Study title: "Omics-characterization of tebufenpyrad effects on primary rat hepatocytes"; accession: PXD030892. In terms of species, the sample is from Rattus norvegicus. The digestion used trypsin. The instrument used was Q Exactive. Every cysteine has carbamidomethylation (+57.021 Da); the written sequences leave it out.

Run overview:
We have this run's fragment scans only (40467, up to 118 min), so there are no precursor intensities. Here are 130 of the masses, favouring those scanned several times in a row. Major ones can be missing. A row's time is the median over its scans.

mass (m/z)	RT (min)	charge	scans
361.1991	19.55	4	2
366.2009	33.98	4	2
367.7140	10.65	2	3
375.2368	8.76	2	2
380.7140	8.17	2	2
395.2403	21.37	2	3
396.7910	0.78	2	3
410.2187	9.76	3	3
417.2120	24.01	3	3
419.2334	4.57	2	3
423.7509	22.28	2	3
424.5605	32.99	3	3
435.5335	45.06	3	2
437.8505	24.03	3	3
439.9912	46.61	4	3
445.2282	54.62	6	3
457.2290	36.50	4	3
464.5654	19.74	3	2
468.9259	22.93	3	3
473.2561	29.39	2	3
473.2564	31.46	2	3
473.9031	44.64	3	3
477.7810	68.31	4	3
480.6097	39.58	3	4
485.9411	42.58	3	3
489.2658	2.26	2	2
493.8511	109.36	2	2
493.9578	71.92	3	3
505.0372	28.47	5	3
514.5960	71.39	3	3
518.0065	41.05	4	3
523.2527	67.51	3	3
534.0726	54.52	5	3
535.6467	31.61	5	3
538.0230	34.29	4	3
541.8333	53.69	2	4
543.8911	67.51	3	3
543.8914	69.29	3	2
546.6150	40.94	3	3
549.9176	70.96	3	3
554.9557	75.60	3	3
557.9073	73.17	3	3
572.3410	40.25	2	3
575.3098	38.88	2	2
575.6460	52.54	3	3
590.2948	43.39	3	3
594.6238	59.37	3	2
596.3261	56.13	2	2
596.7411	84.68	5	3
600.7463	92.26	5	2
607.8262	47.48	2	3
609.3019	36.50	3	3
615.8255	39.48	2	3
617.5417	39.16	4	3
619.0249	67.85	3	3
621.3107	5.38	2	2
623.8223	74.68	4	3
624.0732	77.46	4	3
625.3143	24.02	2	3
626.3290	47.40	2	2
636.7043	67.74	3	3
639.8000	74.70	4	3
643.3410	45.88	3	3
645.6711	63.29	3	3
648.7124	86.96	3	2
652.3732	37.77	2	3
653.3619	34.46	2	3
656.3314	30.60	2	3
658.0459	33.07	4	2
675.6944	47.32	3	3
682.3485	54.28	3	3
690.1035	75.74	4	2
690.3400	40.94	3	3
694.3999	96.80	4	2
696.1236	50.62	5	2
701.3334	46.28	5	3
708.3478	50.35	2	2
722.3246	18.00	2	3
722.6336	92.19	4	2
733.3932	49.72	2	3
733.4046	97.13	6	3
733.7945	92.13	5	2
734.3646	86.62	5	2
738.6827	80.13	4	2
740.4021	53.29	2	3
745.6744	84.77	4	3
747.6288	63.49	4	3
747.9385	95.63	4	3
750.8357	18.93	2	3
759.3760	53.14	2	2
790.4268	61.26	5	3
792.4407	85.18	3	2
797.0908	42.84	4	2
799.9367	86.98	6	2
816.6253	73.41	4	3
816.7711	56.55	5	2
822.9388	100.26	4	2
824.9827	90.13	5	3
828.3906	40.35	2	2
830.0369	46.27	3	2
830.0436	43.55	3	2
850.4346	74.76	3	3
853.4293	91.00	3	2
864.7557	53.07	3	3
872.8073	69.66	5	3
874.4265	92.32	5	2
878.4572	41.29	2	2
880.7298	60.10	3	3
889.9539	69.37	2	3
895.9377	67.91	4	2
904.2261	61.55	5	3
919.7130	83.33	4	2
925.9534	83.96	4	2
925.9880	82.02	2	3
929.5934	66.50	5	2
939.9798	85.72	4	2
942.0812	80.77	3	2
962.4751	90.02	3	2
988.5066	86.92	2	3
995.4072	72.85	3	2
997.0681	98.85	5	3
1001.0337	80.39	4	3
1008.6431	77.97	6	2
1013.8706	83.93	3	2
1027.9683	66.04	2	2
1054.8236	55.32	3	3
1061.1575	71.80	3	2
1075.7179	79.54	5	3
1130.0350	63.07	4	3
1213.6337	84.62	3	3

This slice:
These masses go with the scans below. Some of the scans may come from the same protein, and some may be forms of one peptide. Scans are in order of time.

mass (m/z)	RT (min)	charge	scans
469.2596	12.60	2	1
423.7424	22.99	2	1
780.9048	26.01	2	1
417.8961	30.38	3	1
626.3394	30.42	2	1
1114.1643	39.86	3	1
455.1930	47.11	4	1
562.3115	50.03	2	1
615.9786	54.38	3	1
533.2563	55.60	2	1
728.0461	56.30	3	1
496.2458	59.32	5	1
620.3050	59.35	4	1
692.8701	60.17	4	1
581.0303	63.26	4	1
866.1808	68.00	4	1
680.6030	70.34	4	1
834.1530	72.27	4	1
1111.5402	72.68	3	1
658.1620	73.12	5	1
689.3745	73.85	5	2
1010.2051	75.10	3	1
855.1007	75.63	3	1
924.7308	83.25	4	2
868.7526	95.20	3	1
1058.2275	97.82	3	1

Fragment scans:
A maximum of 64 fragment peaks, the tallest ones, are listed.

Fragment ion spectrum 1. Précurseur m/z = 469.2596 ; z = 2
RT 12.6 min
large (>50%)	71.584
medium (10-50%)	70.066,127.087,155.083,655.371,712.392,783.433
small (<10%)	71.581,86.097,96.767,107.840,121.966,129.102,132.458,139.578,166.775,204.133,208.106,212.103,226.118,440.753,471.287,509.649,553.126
Suggested sequence: GPAGPSGPIGK
Match confidence: very high, 99%
Peak assignments:
70.07 → Imm-P
86.10 → Imm-L/I
127.09 → a2
129.10 → y1-H2O
155.08 → b2
204.13 → y2
208.11 → b3-H2O
226.12 → b3
440.75 → y10^2
471.29 → y5
655.37 → y7
712.39 → y8
783.43 → y9

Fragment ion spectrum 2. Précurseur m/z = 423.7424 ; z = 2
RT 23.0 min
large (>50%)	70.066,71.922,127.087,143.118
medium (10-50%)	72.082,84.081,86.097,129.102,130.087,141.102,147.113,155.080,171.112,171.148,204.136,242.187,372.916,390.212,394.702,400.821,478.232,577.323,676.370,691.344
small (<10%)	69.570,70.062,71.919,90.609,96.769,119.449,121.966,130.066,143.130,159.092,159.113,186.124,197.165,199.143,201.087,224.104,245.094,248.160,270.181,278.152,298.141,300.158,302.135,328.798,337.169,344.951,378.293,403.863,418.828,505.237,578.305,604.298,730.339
Suggested sequence: AVVVAEMK
Match confidence: high, 95%
Peak assignments:
72.08 → Imm-V
84.08 → Imm-K-NH3
129.10 → y1-H2O
130.09 → y1-NH3
143.12 → a2
147.11 → y1
171.11 → b2
242.19 → a3
270.18 → b3
278.15 → y2
478.23 → y4
676.37 → y6

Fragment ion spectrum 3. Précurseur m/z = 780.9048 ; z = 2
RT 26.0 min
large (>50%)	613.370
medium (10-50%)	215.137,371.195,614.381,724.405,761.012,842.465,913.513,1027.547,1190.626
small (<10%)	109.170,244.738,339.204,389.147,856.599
Suggested sequence: IEQYNATQPLQQK
Match confidence: high, 90%
Peak assignments:
215.14 → a2
339.20 → QPL internal
371.20 → b3
613.37 → y5
724.41 → y6-NH3
842.47 → y7
913.51 → y8
1027.55 → y9
1190.63 → y10

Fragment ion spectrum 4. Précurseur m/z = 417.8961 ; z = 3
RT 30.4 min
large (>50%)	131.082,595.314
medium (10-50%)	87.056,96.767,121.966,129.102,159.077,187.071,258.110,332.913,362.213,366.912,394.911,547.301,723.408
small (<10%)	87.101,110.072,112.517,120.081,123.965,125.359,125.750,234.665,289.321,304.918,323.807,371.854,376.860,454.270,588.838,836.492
Suggested sequence: SAGEALKGLYSR
Match confidence: high, 90%
Peak assignments:
131.08 → a2
159.08 → b2
187.07 → GE internal
362.21 → y6^2
454.27 → y8^2
547.30 → y10^2
595.31 → y5
723.41 → y6
836.49 → y7

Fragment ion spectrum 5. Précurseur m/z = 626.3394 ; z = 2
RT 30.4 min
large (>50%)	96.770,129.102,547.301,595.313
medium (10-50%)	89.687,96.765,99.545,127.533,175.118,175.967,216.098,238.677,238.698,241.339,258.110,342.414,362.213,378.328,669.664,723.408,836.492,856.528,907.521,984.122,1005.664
The same neutral mass as scan 4, in a different charge state and at about the same time. Recurring here: that scan's y5, y6, y6^2, y7 and y10^2.
Suggested sequence: SAGEALKGLYSR
Match confidence: very high, 99%
Peak assignments:
175.12 → y1
216.10 → b3
362.21 → y6^2
547.30 → y10^2
595.31 → y5
723.41 → y6
836.49 → y7
907.52 → y8

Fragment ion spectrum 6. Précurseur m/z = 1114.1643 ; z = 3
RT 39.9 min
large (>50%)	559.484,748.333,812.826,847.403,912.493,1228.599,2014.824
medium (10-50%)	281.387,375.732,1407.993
Suggested sequence: RGVDVSQVAWQSQGDTPCSCCIVNNSNGSR as its M+2 isotope
Match confidence: low, 60%
Other contenders: something unlisted (low, 40%)
Peak assignments:
748.33 → y7
812.83 → y14^2
847.40 → y8
912.49 → b9

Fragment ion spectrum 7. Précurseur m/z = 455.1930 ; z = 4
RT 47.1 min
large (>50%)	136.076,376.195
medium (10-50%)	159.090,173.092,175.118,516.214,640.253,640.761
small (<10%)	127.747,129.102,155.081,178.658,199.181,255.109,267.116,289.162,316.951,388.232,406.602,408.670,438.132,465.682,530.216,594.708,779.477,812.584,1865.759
Suggested sequence: no reliable match

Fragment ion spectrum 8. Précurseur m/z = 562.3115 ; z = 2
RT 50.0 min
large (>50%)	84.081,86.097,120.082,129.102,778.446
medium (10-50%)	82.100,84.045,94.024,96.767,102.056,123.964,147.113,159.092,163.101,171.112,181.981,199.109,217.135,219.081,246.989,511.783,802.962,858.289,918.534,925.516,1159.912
Suggested sequence: TPFGAYGGLLK
Match confidence: high, 90%
Peak assignments:
84.08 → Imm-K-NH3
86.10 → Imm-L/I
120.08 → Imm-F
129.10 → y1-H2O
147.11 → y1
171.11 → a2
199.11 → b2
511.78 → y10^2
778.45 → y8
925.52 → y9

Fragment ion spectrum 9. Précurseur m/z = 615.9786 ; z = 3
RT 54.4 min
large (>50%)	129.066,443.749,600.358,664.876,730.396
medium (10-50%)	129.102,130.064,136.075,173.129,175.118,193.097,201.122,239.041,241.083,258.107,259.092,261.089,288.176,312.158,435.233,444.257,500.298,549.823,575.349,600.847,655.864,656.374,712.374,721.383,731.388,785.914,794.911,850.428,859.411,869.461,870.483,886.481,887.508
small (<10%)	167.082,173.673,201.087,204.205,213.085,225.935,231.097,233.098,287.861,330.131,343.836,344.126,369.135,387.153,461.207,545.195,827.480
Suggested sequence: GAEEMETVIPVDIMRR
Match confidence: very high, 99%
Peak assignments:
129.07 → b2
173.13 → TV-CO internal
175.12 → y1
201.09 → AE internal
201.12 → TV internal
231.10 → ET internal
241.08 → EE-H2O internal
258.11 → b3
259.09 → EE internal
261.09 → EM internal
288.18 → y4^2
312.16 → PVD internal
330.13 → AEE internal
369.14 → b4-H2O
387.15 → b4
435.23 → y7-NH3^2
443.75 → y7^2
461.21 → METV internal
500.30 → y8^2
549.82 → y9^2
575.35 → y4
600.36 → y10^2
655.86 → y11-H2O^2
664.88 → y11^2
721.38 → y12-H2O^2
730.40 → y12^2
785.91 → y13-H2O^2
794.91 → y13^2
850.43 → y14-H2O^2
869.46 → y7-NH3
886.48 → y7

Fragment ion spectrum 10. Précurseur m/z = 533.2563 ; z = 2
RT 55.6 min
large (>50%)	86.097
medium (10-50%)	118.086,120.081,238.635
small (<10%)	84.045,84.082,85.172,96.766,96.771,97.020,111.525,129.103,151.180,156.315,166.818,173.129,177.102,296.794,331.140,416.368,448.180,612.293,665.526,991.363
Suggested sequence: CGLQGFDGIV
Match confidence: very low, 30%
Other contenders: something unlisted (moderate, 70%)
Peak assignments:
84.05 → Imm-Q-NH3
86.10 → Imm-L/I
118.09 → y1
120.08 → Imm-F
331.14 → b3
448.18 → QGFD internal

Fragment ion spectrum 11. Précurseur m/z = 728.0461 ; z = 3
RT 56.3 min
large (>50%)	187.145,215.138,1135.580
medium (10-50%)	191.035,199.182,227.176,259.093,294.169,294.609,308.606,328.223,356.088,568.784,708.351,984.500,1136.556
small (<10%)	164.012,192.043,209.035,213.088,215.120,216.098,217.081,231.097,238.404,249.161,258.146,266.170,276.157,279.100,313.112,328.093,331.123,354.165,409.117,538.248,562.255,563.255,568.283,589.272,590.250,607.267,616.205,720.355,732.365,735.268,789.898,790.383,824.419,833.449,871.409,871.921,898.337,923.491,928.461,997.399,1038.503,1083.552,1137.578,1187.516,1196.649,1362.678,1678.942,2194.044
Suggested sequence: TIILYDTNLPDVSAKDFEK
Match confidence: very high, 99%
Peak assignments:
187.15 → a2
199.18 → II-CO internal
213.09 → PD internal
215.14 → b2
216.10 → TN internal
217.08 → DT internal
227.18 → II internal
258.15 → y2-H2O
276.16 → y2
313.11 → DTN-H2O internal
328.22 → b3
331.12 → DTN internal
538.25 → y4
568.28 → y10^2
568.78 → y10^2 isotope
720.36 → y6-NH3
732.37 → y13^2
789.90 → y14^2
824.42 → y7
871.41 → y15^2
923.49 → y8
984.50 → y17^2
1038.50 → y9
1135.58 → y10
1362.68 → y12

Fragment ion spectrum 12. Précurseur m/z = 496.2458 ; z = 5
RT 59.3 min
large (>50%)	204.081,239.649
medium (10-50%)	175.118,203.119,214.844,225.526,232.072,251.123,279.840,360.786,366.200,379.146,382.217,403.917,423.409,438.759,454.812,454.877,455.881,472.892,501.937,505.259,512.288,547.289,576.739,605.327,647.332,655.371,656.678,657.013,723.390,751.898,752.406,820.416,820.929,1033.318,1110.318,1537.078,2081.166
Suggested sequence: CAFMGSLAHGHVADFLVADFRR
Match confidence: very high, 99%
Peak assignments:
175.12 → y1
204.08 → a2
232.07 → b2
239.65 → y3^2
379.15 → b3
382.22 → y6^2
438.76 → y7^2
512.29 → y8^2
547.29 → y14^3
605.33 → y10^2
647.33 → y5-NH3
656.68 → y18^3
657.01 → y18^3 isotope
723.39 → y12^2
751.90 → y13^2
752.41 → y13^2 isotope
820.42 → y14^2

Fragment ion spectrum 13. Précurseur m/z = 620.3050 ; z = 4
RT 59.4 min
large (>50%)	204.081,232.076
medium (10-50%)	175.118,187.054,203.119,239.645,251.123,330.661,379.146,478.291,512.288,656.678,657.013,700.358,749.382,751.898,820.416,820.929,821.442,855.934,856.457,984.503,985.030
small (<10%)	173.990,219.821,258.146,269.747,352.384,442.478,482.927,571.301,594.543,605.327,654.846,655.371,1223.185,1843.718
Suggested sequence: CAFMGSLAHGHVADFLVADFRR as its M+1 isotope
Match confidence: very high, 99%
Peak assignments:
175.12 → y1
204.08 → a2
232.08 → b2
239.65 → y3^2
258.15 → GSL internal
379.15 → b3
478.29 → y3
512.29 → y8^2
605.33 → y10^2
654.85 → y11^2
656.68 → y18^3
657.01 → y18^3 isotope
700.36 → y19^3
749.38 → y20^3
751.90 → y13^2
820.42 → y14^2
855.93 → y15^2
984.50 → y18^2

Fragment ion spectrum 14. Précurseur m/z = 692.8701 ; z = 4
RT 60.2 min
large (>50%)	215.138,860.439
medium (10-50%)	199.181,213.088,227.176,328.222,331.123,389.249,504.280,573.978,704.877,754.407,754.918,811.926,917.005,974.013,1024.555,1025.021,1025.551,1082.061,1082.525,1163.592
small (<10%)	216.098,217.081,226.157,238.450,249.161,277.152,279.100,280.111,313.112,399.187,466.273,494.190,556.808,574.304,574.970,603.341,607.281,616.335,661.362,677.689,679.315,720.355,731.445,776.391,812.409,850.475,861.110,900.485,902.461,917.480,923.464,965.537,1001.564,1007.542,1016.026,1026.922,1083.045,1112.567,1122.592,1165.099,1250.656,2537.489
Suggested sequence: TIILYDTNLPDVSAKDFEKVDLTR as its M+2 isotope
Match confidence: very high, 99%
Peak assignments:
199.18 → II-CO internal
213.09 → PD internal
215.14 → b2
216.10 → TN internal
217.08 → DT internal
227.18 → II internal
279.10 → YD internal
328.22 → b3
331.12 → DTN internal
389.25 → y3
399.19 → PDVS internal
494.19 → YDTN internal
504.28 → y4
573.98 → y15^3
603.34 → y5
661.36 → y11^2
704.88 → y12^2
731.45 → y6
754.41 → y13^2
811.93 → y14^2
860.44 → y15^2
917.01 → y16^2
917.48 → b8-NH3
974.01 → y17^2
1007.54 → y8
1016.03 → y18-NH3^2
1024.56 → y18^2
1082.06 → y19^2
1122.59 → y9
1163.59 → y20^2
1250.66 → y10

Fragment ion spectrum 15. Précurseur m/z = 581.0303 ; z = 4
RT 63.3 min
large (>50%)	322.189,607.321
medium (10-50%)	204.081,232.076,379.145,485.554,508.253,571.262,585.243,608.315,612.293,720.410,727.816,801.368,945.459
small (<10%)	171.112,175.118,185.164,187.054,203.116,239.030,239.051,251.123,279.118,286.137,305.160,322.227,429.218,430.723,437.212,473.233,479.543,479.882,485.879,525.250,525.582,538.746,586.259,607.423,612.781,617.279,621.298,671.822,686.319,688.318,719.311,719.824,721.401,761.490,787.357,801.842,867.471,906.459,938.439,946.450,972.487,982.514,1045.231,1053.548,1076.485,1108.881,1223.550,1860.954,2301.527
Compared with scan 12, this peptide measures about 156.10 Da lighter. The peaks in common include scan 12's b2, b3 and y1.
Suggested sequence: CAFMGSLAHGHVADFLVADFR
Match confidence: very high, 99%
Peak assignments:
171.11 → VA internal
175.12 → y1
204.08 → a2
232.08 → b2
251.12 → FM-CO internal
279.12 → FM internal
305.16 → y2-NH3
322.19 → y2
379.15 → b3
437.21 → y3
485.55 → b14^3
508.25 → y4
585.24 → b11^2
607.32 → y5
720.41 → y6
727.82 → b14^2
801.37 → b15^2
867.47 → y7
906.46 → y17^2
982.51 → y8
1053.55 → y9

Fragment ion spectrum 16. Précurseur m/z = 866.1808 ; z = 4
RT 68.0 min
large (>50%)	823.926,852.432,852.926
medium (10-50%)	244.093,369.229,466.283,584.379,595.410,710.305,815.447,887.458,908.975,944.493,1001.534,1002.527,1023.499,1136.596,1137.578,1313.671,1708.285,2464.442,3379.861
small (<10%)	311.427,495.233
Suggested sequence: KGATLICAWAEEGADALGPDGQLLHSDAFPPPR as its M+1 isotope
Match confidence: high, 90%
Peak assignments:
244.09 → GAD internal
369.23 → y3
466.28 → y4
584.38 → b6
815.45 → b8
823.93 → y15^2
852.43 → y16^2
852.93 → y16^2 isotope
908.98 → y17^2
944.49 → y18^2
1001.53 → b9
1023.50 → y9
1136.60 → y10

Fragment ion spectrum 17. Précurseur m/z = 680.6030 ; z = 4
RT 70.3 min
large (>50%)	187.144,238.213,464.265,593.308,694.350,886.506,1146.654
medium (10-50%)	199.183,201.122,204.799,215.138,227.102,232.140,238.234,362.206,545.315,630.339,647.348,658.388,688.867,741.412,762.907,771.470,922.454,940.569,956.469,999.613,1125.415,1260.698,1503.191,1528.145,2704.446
Suggested sequence: RTPFGAYGGLLKDFTATDLTEFAAR as its M+1 isotope
Match confidence: high, 90%
Peak assignments:
464.27 → y4
593.31 → y5
630.34 → b6
688.87 → b13^2
694.35 → y6
922.45 → y8
956.47 → b18^2

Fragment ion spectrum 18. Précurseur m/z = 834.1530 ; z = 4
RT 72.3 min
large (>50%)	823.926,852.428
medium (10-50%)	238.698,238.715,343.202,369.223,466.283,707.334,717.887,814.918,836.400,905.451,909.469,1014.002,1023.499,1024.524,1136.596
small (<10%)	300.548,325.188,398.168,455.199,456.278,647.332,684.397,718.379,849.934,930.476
Suggested sequence: GATLICAWAEEGADALGPDGQLLHSDAFPPPR as its M+1 isotope
Match confidence: high, 90%
Peak assignments:
325.19 → b4-H2O
343.20 → b4
369.22 → y3
398.17 → PDGQ internal
456.28 → b5
466.28 → y4
684.40 → y6
717.89 → y13^2
814.92 → y15-H2O^2
823.93 → y15^2
852.43 → y16^2
1023.50 → y9
1136.60 → y10

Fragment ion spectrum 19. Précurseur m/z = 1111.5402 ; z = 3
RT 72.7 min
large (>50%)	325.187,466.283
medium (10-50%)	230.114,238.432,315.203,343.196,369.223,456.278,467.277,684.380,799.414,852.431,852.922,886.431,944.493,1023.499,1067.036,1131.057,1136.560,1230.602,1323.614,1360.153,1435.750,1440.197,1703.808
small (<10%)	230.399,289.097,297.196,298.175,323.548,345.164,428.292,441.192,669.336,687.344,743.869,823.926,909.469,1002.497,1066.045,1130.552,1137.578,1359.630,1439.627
Suggested sequence: GATLICAWAEEGADALGPDGQLLHSDAFPPPR
Match confidence: very high, 99%
Peak assignments:
230.11 → b3
315.20 → a4
325.19 → b4-H2O
343.20 → b4
369.22 → y3
456.28 → b5
466.28 → y4
669.34 → b7-H2O
684.38 → y6
687.34 → b7
799.41 → y7
823.93 → y15^2
852.43 → y16^2
886.43 → y8
944.49 → y18^2
1023.50 → y9
1066.05 → y21^2
1130.55 → y22^2
1131.06 → y22^2 isotope
1230.60 → y24^2
1323.61 → y25^2

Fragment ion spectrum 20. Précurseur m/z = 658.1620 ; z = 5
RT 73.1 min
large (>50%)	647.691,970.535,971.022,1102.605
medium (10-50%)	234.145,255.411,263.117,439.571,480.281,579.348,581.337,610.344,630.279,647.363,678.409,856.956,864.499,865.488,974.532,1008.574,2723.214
Suggested sequence: VRVSVEIEKPREELFQLFGYGEVVFVSK as its M+3 isotope
Match confidence: low, 60%
Other contenders: something unlisted (low, 40%)
Peak assignments:
234.15 → y2
480.28 → y4
579.35 → y5
647.36 → b16^3
678.41 → y6
970.54 → b16^2

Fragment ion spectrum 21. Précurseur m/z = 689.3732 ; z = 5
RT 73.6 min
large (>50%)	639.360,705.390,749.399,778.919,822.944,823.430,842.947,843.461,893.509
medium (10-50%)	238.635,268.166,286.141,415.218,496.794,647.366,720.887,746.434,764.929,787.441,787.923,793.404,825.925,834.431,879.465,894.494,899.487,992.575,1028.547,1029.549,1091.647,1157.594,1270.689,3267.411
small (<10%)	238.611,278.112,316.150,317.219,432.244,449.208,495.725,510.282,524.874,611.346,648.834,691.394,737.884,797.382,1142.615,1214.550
Suggested sequence: VSVEIEKPREELFQLFGYGEVVFVSKDVAK as its M+1 isotope
Match confidence: very high, 99%
Peak assignments:
268.17 → b3-H2O
278.11 → GYG internal
286.14 → GEV internal
316.15 → SVE internal
317.22 → y3
415.22 → b4
432.24 → y4
496.79 → y9^2
510.28 → b5-H2O
639.36 → y12^2
647.37 → y6
648.83 → b11^2
705.39 → b12^2
720.89 → y13^2
746.43 → y7
749.40 → y14^2
778.92 → b13^2
822.94 → y15^2
834.43 → b14-NH3^2
842.95 → b14^2
879.47 → y16^2
893.51 → y8
899.49 → b15^2
992.58 → y9
1091.65 → y10

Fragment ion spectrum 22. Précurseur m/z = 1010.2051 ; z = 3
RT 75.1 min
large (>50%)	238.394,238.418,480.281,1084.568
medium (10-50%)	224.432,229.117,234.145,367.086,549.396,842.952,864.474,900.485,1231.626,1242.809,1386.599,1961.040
Suggested sequence: VSVEIEKPREELFQLFGYGEVVFVSK
Match confidence: low, 60%
Other contenders: something unlisted (low, 40%)
Peak assignments:
229.12 → VE internal
234.15 → y2
480.28 → y4
842.95 → b14^2
864.47 → y8
1084.57 → y10
1231.63 → y11

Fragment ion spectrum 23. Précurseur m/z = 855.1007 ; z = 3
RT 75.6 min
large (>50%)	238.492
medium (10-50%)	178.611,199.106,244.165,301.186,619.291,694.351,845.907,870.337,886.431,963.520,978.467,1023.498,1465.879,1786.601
Suggested sequence: TPFGAYGGLLKDFTATDLTEFAAR as its M+1 isotope
Match confidence: low, 60%
Other contenders: something unlisted (low, 40%)
Peak assignments:
199.11 → b2
619.29 → b6-H2O
694.35 → y6
963.52 → y18^2
1023.50 → y9

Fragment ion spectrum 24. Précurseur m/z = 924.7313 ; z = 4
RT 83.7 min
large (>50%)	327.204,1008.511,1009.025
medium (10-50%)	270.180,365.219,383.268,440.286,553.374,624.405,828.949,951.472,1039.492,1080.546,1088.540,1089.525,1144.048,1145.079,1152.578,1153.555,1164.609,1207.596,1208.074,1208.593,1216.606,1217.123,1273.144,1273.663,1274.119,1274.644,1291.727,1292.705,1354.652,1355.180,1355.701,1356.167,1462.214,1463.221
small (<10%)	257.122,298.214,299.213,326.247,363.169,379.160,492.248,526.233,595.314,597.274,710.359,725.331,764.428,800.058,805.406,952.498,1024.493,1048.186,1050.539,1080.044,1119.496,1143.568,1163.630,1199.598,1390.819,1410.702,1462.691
Suggested sequence: unknown

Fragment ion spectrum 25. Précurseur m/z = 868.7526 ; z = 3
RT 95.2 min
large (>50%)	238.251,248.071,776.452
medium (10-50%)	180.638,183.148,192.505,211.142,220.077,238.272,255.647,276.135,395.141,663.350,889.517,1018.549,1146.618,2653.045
Suggested sequence: SCFQPLFQFGDMQEIIQNFVR
Match confidence: high, 90%
Peak assignments:
183.15 → PL-CO internal
211.14 → PL internal
220.08 → a2
248.07 → b2
395.14 → b3
663.35 → y5
776.45 → y6
889.52 → y7
1018.55 → y8
1146.62 → y9

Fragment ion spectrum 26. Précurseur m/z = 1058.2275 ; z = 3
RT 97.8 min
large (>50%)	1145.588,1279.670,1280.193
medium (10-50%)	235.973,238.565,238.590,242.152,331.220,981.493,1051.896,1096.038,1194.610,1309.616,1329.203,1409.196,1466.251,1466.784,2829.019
Suggested sequence: QILCVGLVVLDIINVVDKYPEEDTDRR as its M+1 isotope
Match confidence: low, 45%
Other contenders: QILCVGLVVLDIIN[Deamidated]VVDKYPEEDTDRR (very low, 5%); something unlisted (low, 50%)
The 1 Da shift has two readings: isotope or deamidation.
Peak assignments, assuming the first:
242.15 → b2
331.22 → y2
981.49 → y16^2
1051.90 → p-H2O^3
1194.61 → y20^2
1279.67 → y22^2
1329.20 → y23^2
1409.20 → y24^2

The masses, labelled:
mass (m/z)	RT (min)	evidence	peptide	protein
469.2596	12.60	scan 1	GPAGPSGPIGK	Col1a2
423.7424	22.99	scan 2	AVVVAEMK	Asl
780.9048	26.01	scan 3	IEQYNATQPLQQK	Khk
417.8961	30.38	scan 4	SAGEALKGLYSR	Khk
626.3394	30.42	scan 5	SAGEALKGLYSR	Khk
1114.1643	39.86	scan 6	RGVDVSQVAWQSQGDTPCSCCIVNNSNGSR as its M+2 isotope (uncertain)	Khk, if the peptide is right
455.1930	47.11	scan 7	unassigned	-
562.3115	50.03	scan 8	TPFGAYGGLLK	Acaa2
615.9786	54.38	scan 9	GAEEMETVIPVDIMRR	Park7
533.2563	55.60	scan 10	CGLQGFDGIV (only a guess)	Khk, if the peptide is right
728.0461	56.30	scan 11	TIILYDTNLPDVSAKDFEK	Khk
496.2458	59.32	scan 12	CAFMGSLAHGHVADFLVADFRR	Khk
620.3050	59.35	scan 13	CAFMGSLAHGHVADFLVADFRR as its M+1 isotope	Khk
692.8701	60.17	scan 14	TIILYDTNLPDVSAKDFEKVDLTR as its M+2 isotope	Khk
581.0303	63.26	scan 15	CAFMGSLAHGHVADFLVADFR	Khk
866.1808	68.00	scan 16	KGATLICAWAEEGADALGPDGQLLHSDAFPPPR as its M+1 isotope	Khk
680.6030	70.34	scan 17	RTPFGAYGGLLKDFTATDLTEFAAR as its M+1 isotope	Acaa2
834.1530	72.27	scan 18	GATLICAWAEEGADALGPDGQLLHSDAFPPPR as its M+1 isotope	Khk
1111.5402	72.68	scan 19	GATLICAWAEEGADALGPDGQLLHSDAFPPPR	Khk
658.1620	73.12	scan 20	VRVSVEIEKPREELFQLFGYGEVVFVSK as its M+3 isotope (uncertain)	Khk, if the peptide is right
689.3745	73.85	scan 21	VSVEIEKPREELFQLFGYGEVVFVSKDVAK as its M+1 isotope	Khk
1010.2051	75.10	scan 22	VSVEIEKPREELFQLFGYGEVVFVSK (uncertain)	Khk, if the peptide is right
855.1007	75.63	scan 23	TPFGAYGGLLKDFTATDLTEFAAR as its M+1 isotope (uncertain)	Acaa2, if the peptide is right
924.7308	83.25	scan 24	unassigned	-
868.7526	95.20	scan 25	SCFQPLFQFGDMQEIIQNFVR	Ndrg2
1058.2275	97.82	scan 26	QILCVGLVVLDIINVVDKYPEEDTDRR as its M+1 isotope (only a guess)	Khk, if the peptide is right

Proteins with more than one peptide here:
- Scans 3, 4, 5, 11, 12, 13, 14, 15, 16, 18, 19 and 21: 9 peptides of Ketohexokinase (Khk, Q02974). These scans cover residues 57-78, 109-132, 153-165, 168-197, 203-214 and 217-249 of its 298 residues. Scans 6, 10, 20, 22 and 26 may belong here too.
- Scans 8 and 17: 2 peptides of 3-ketoacyl-CoA thiolase, mitochondrial (Acaa2, P13437). These scans cover residues 14-38 of its 397 residues. Scan 23 may belong here too.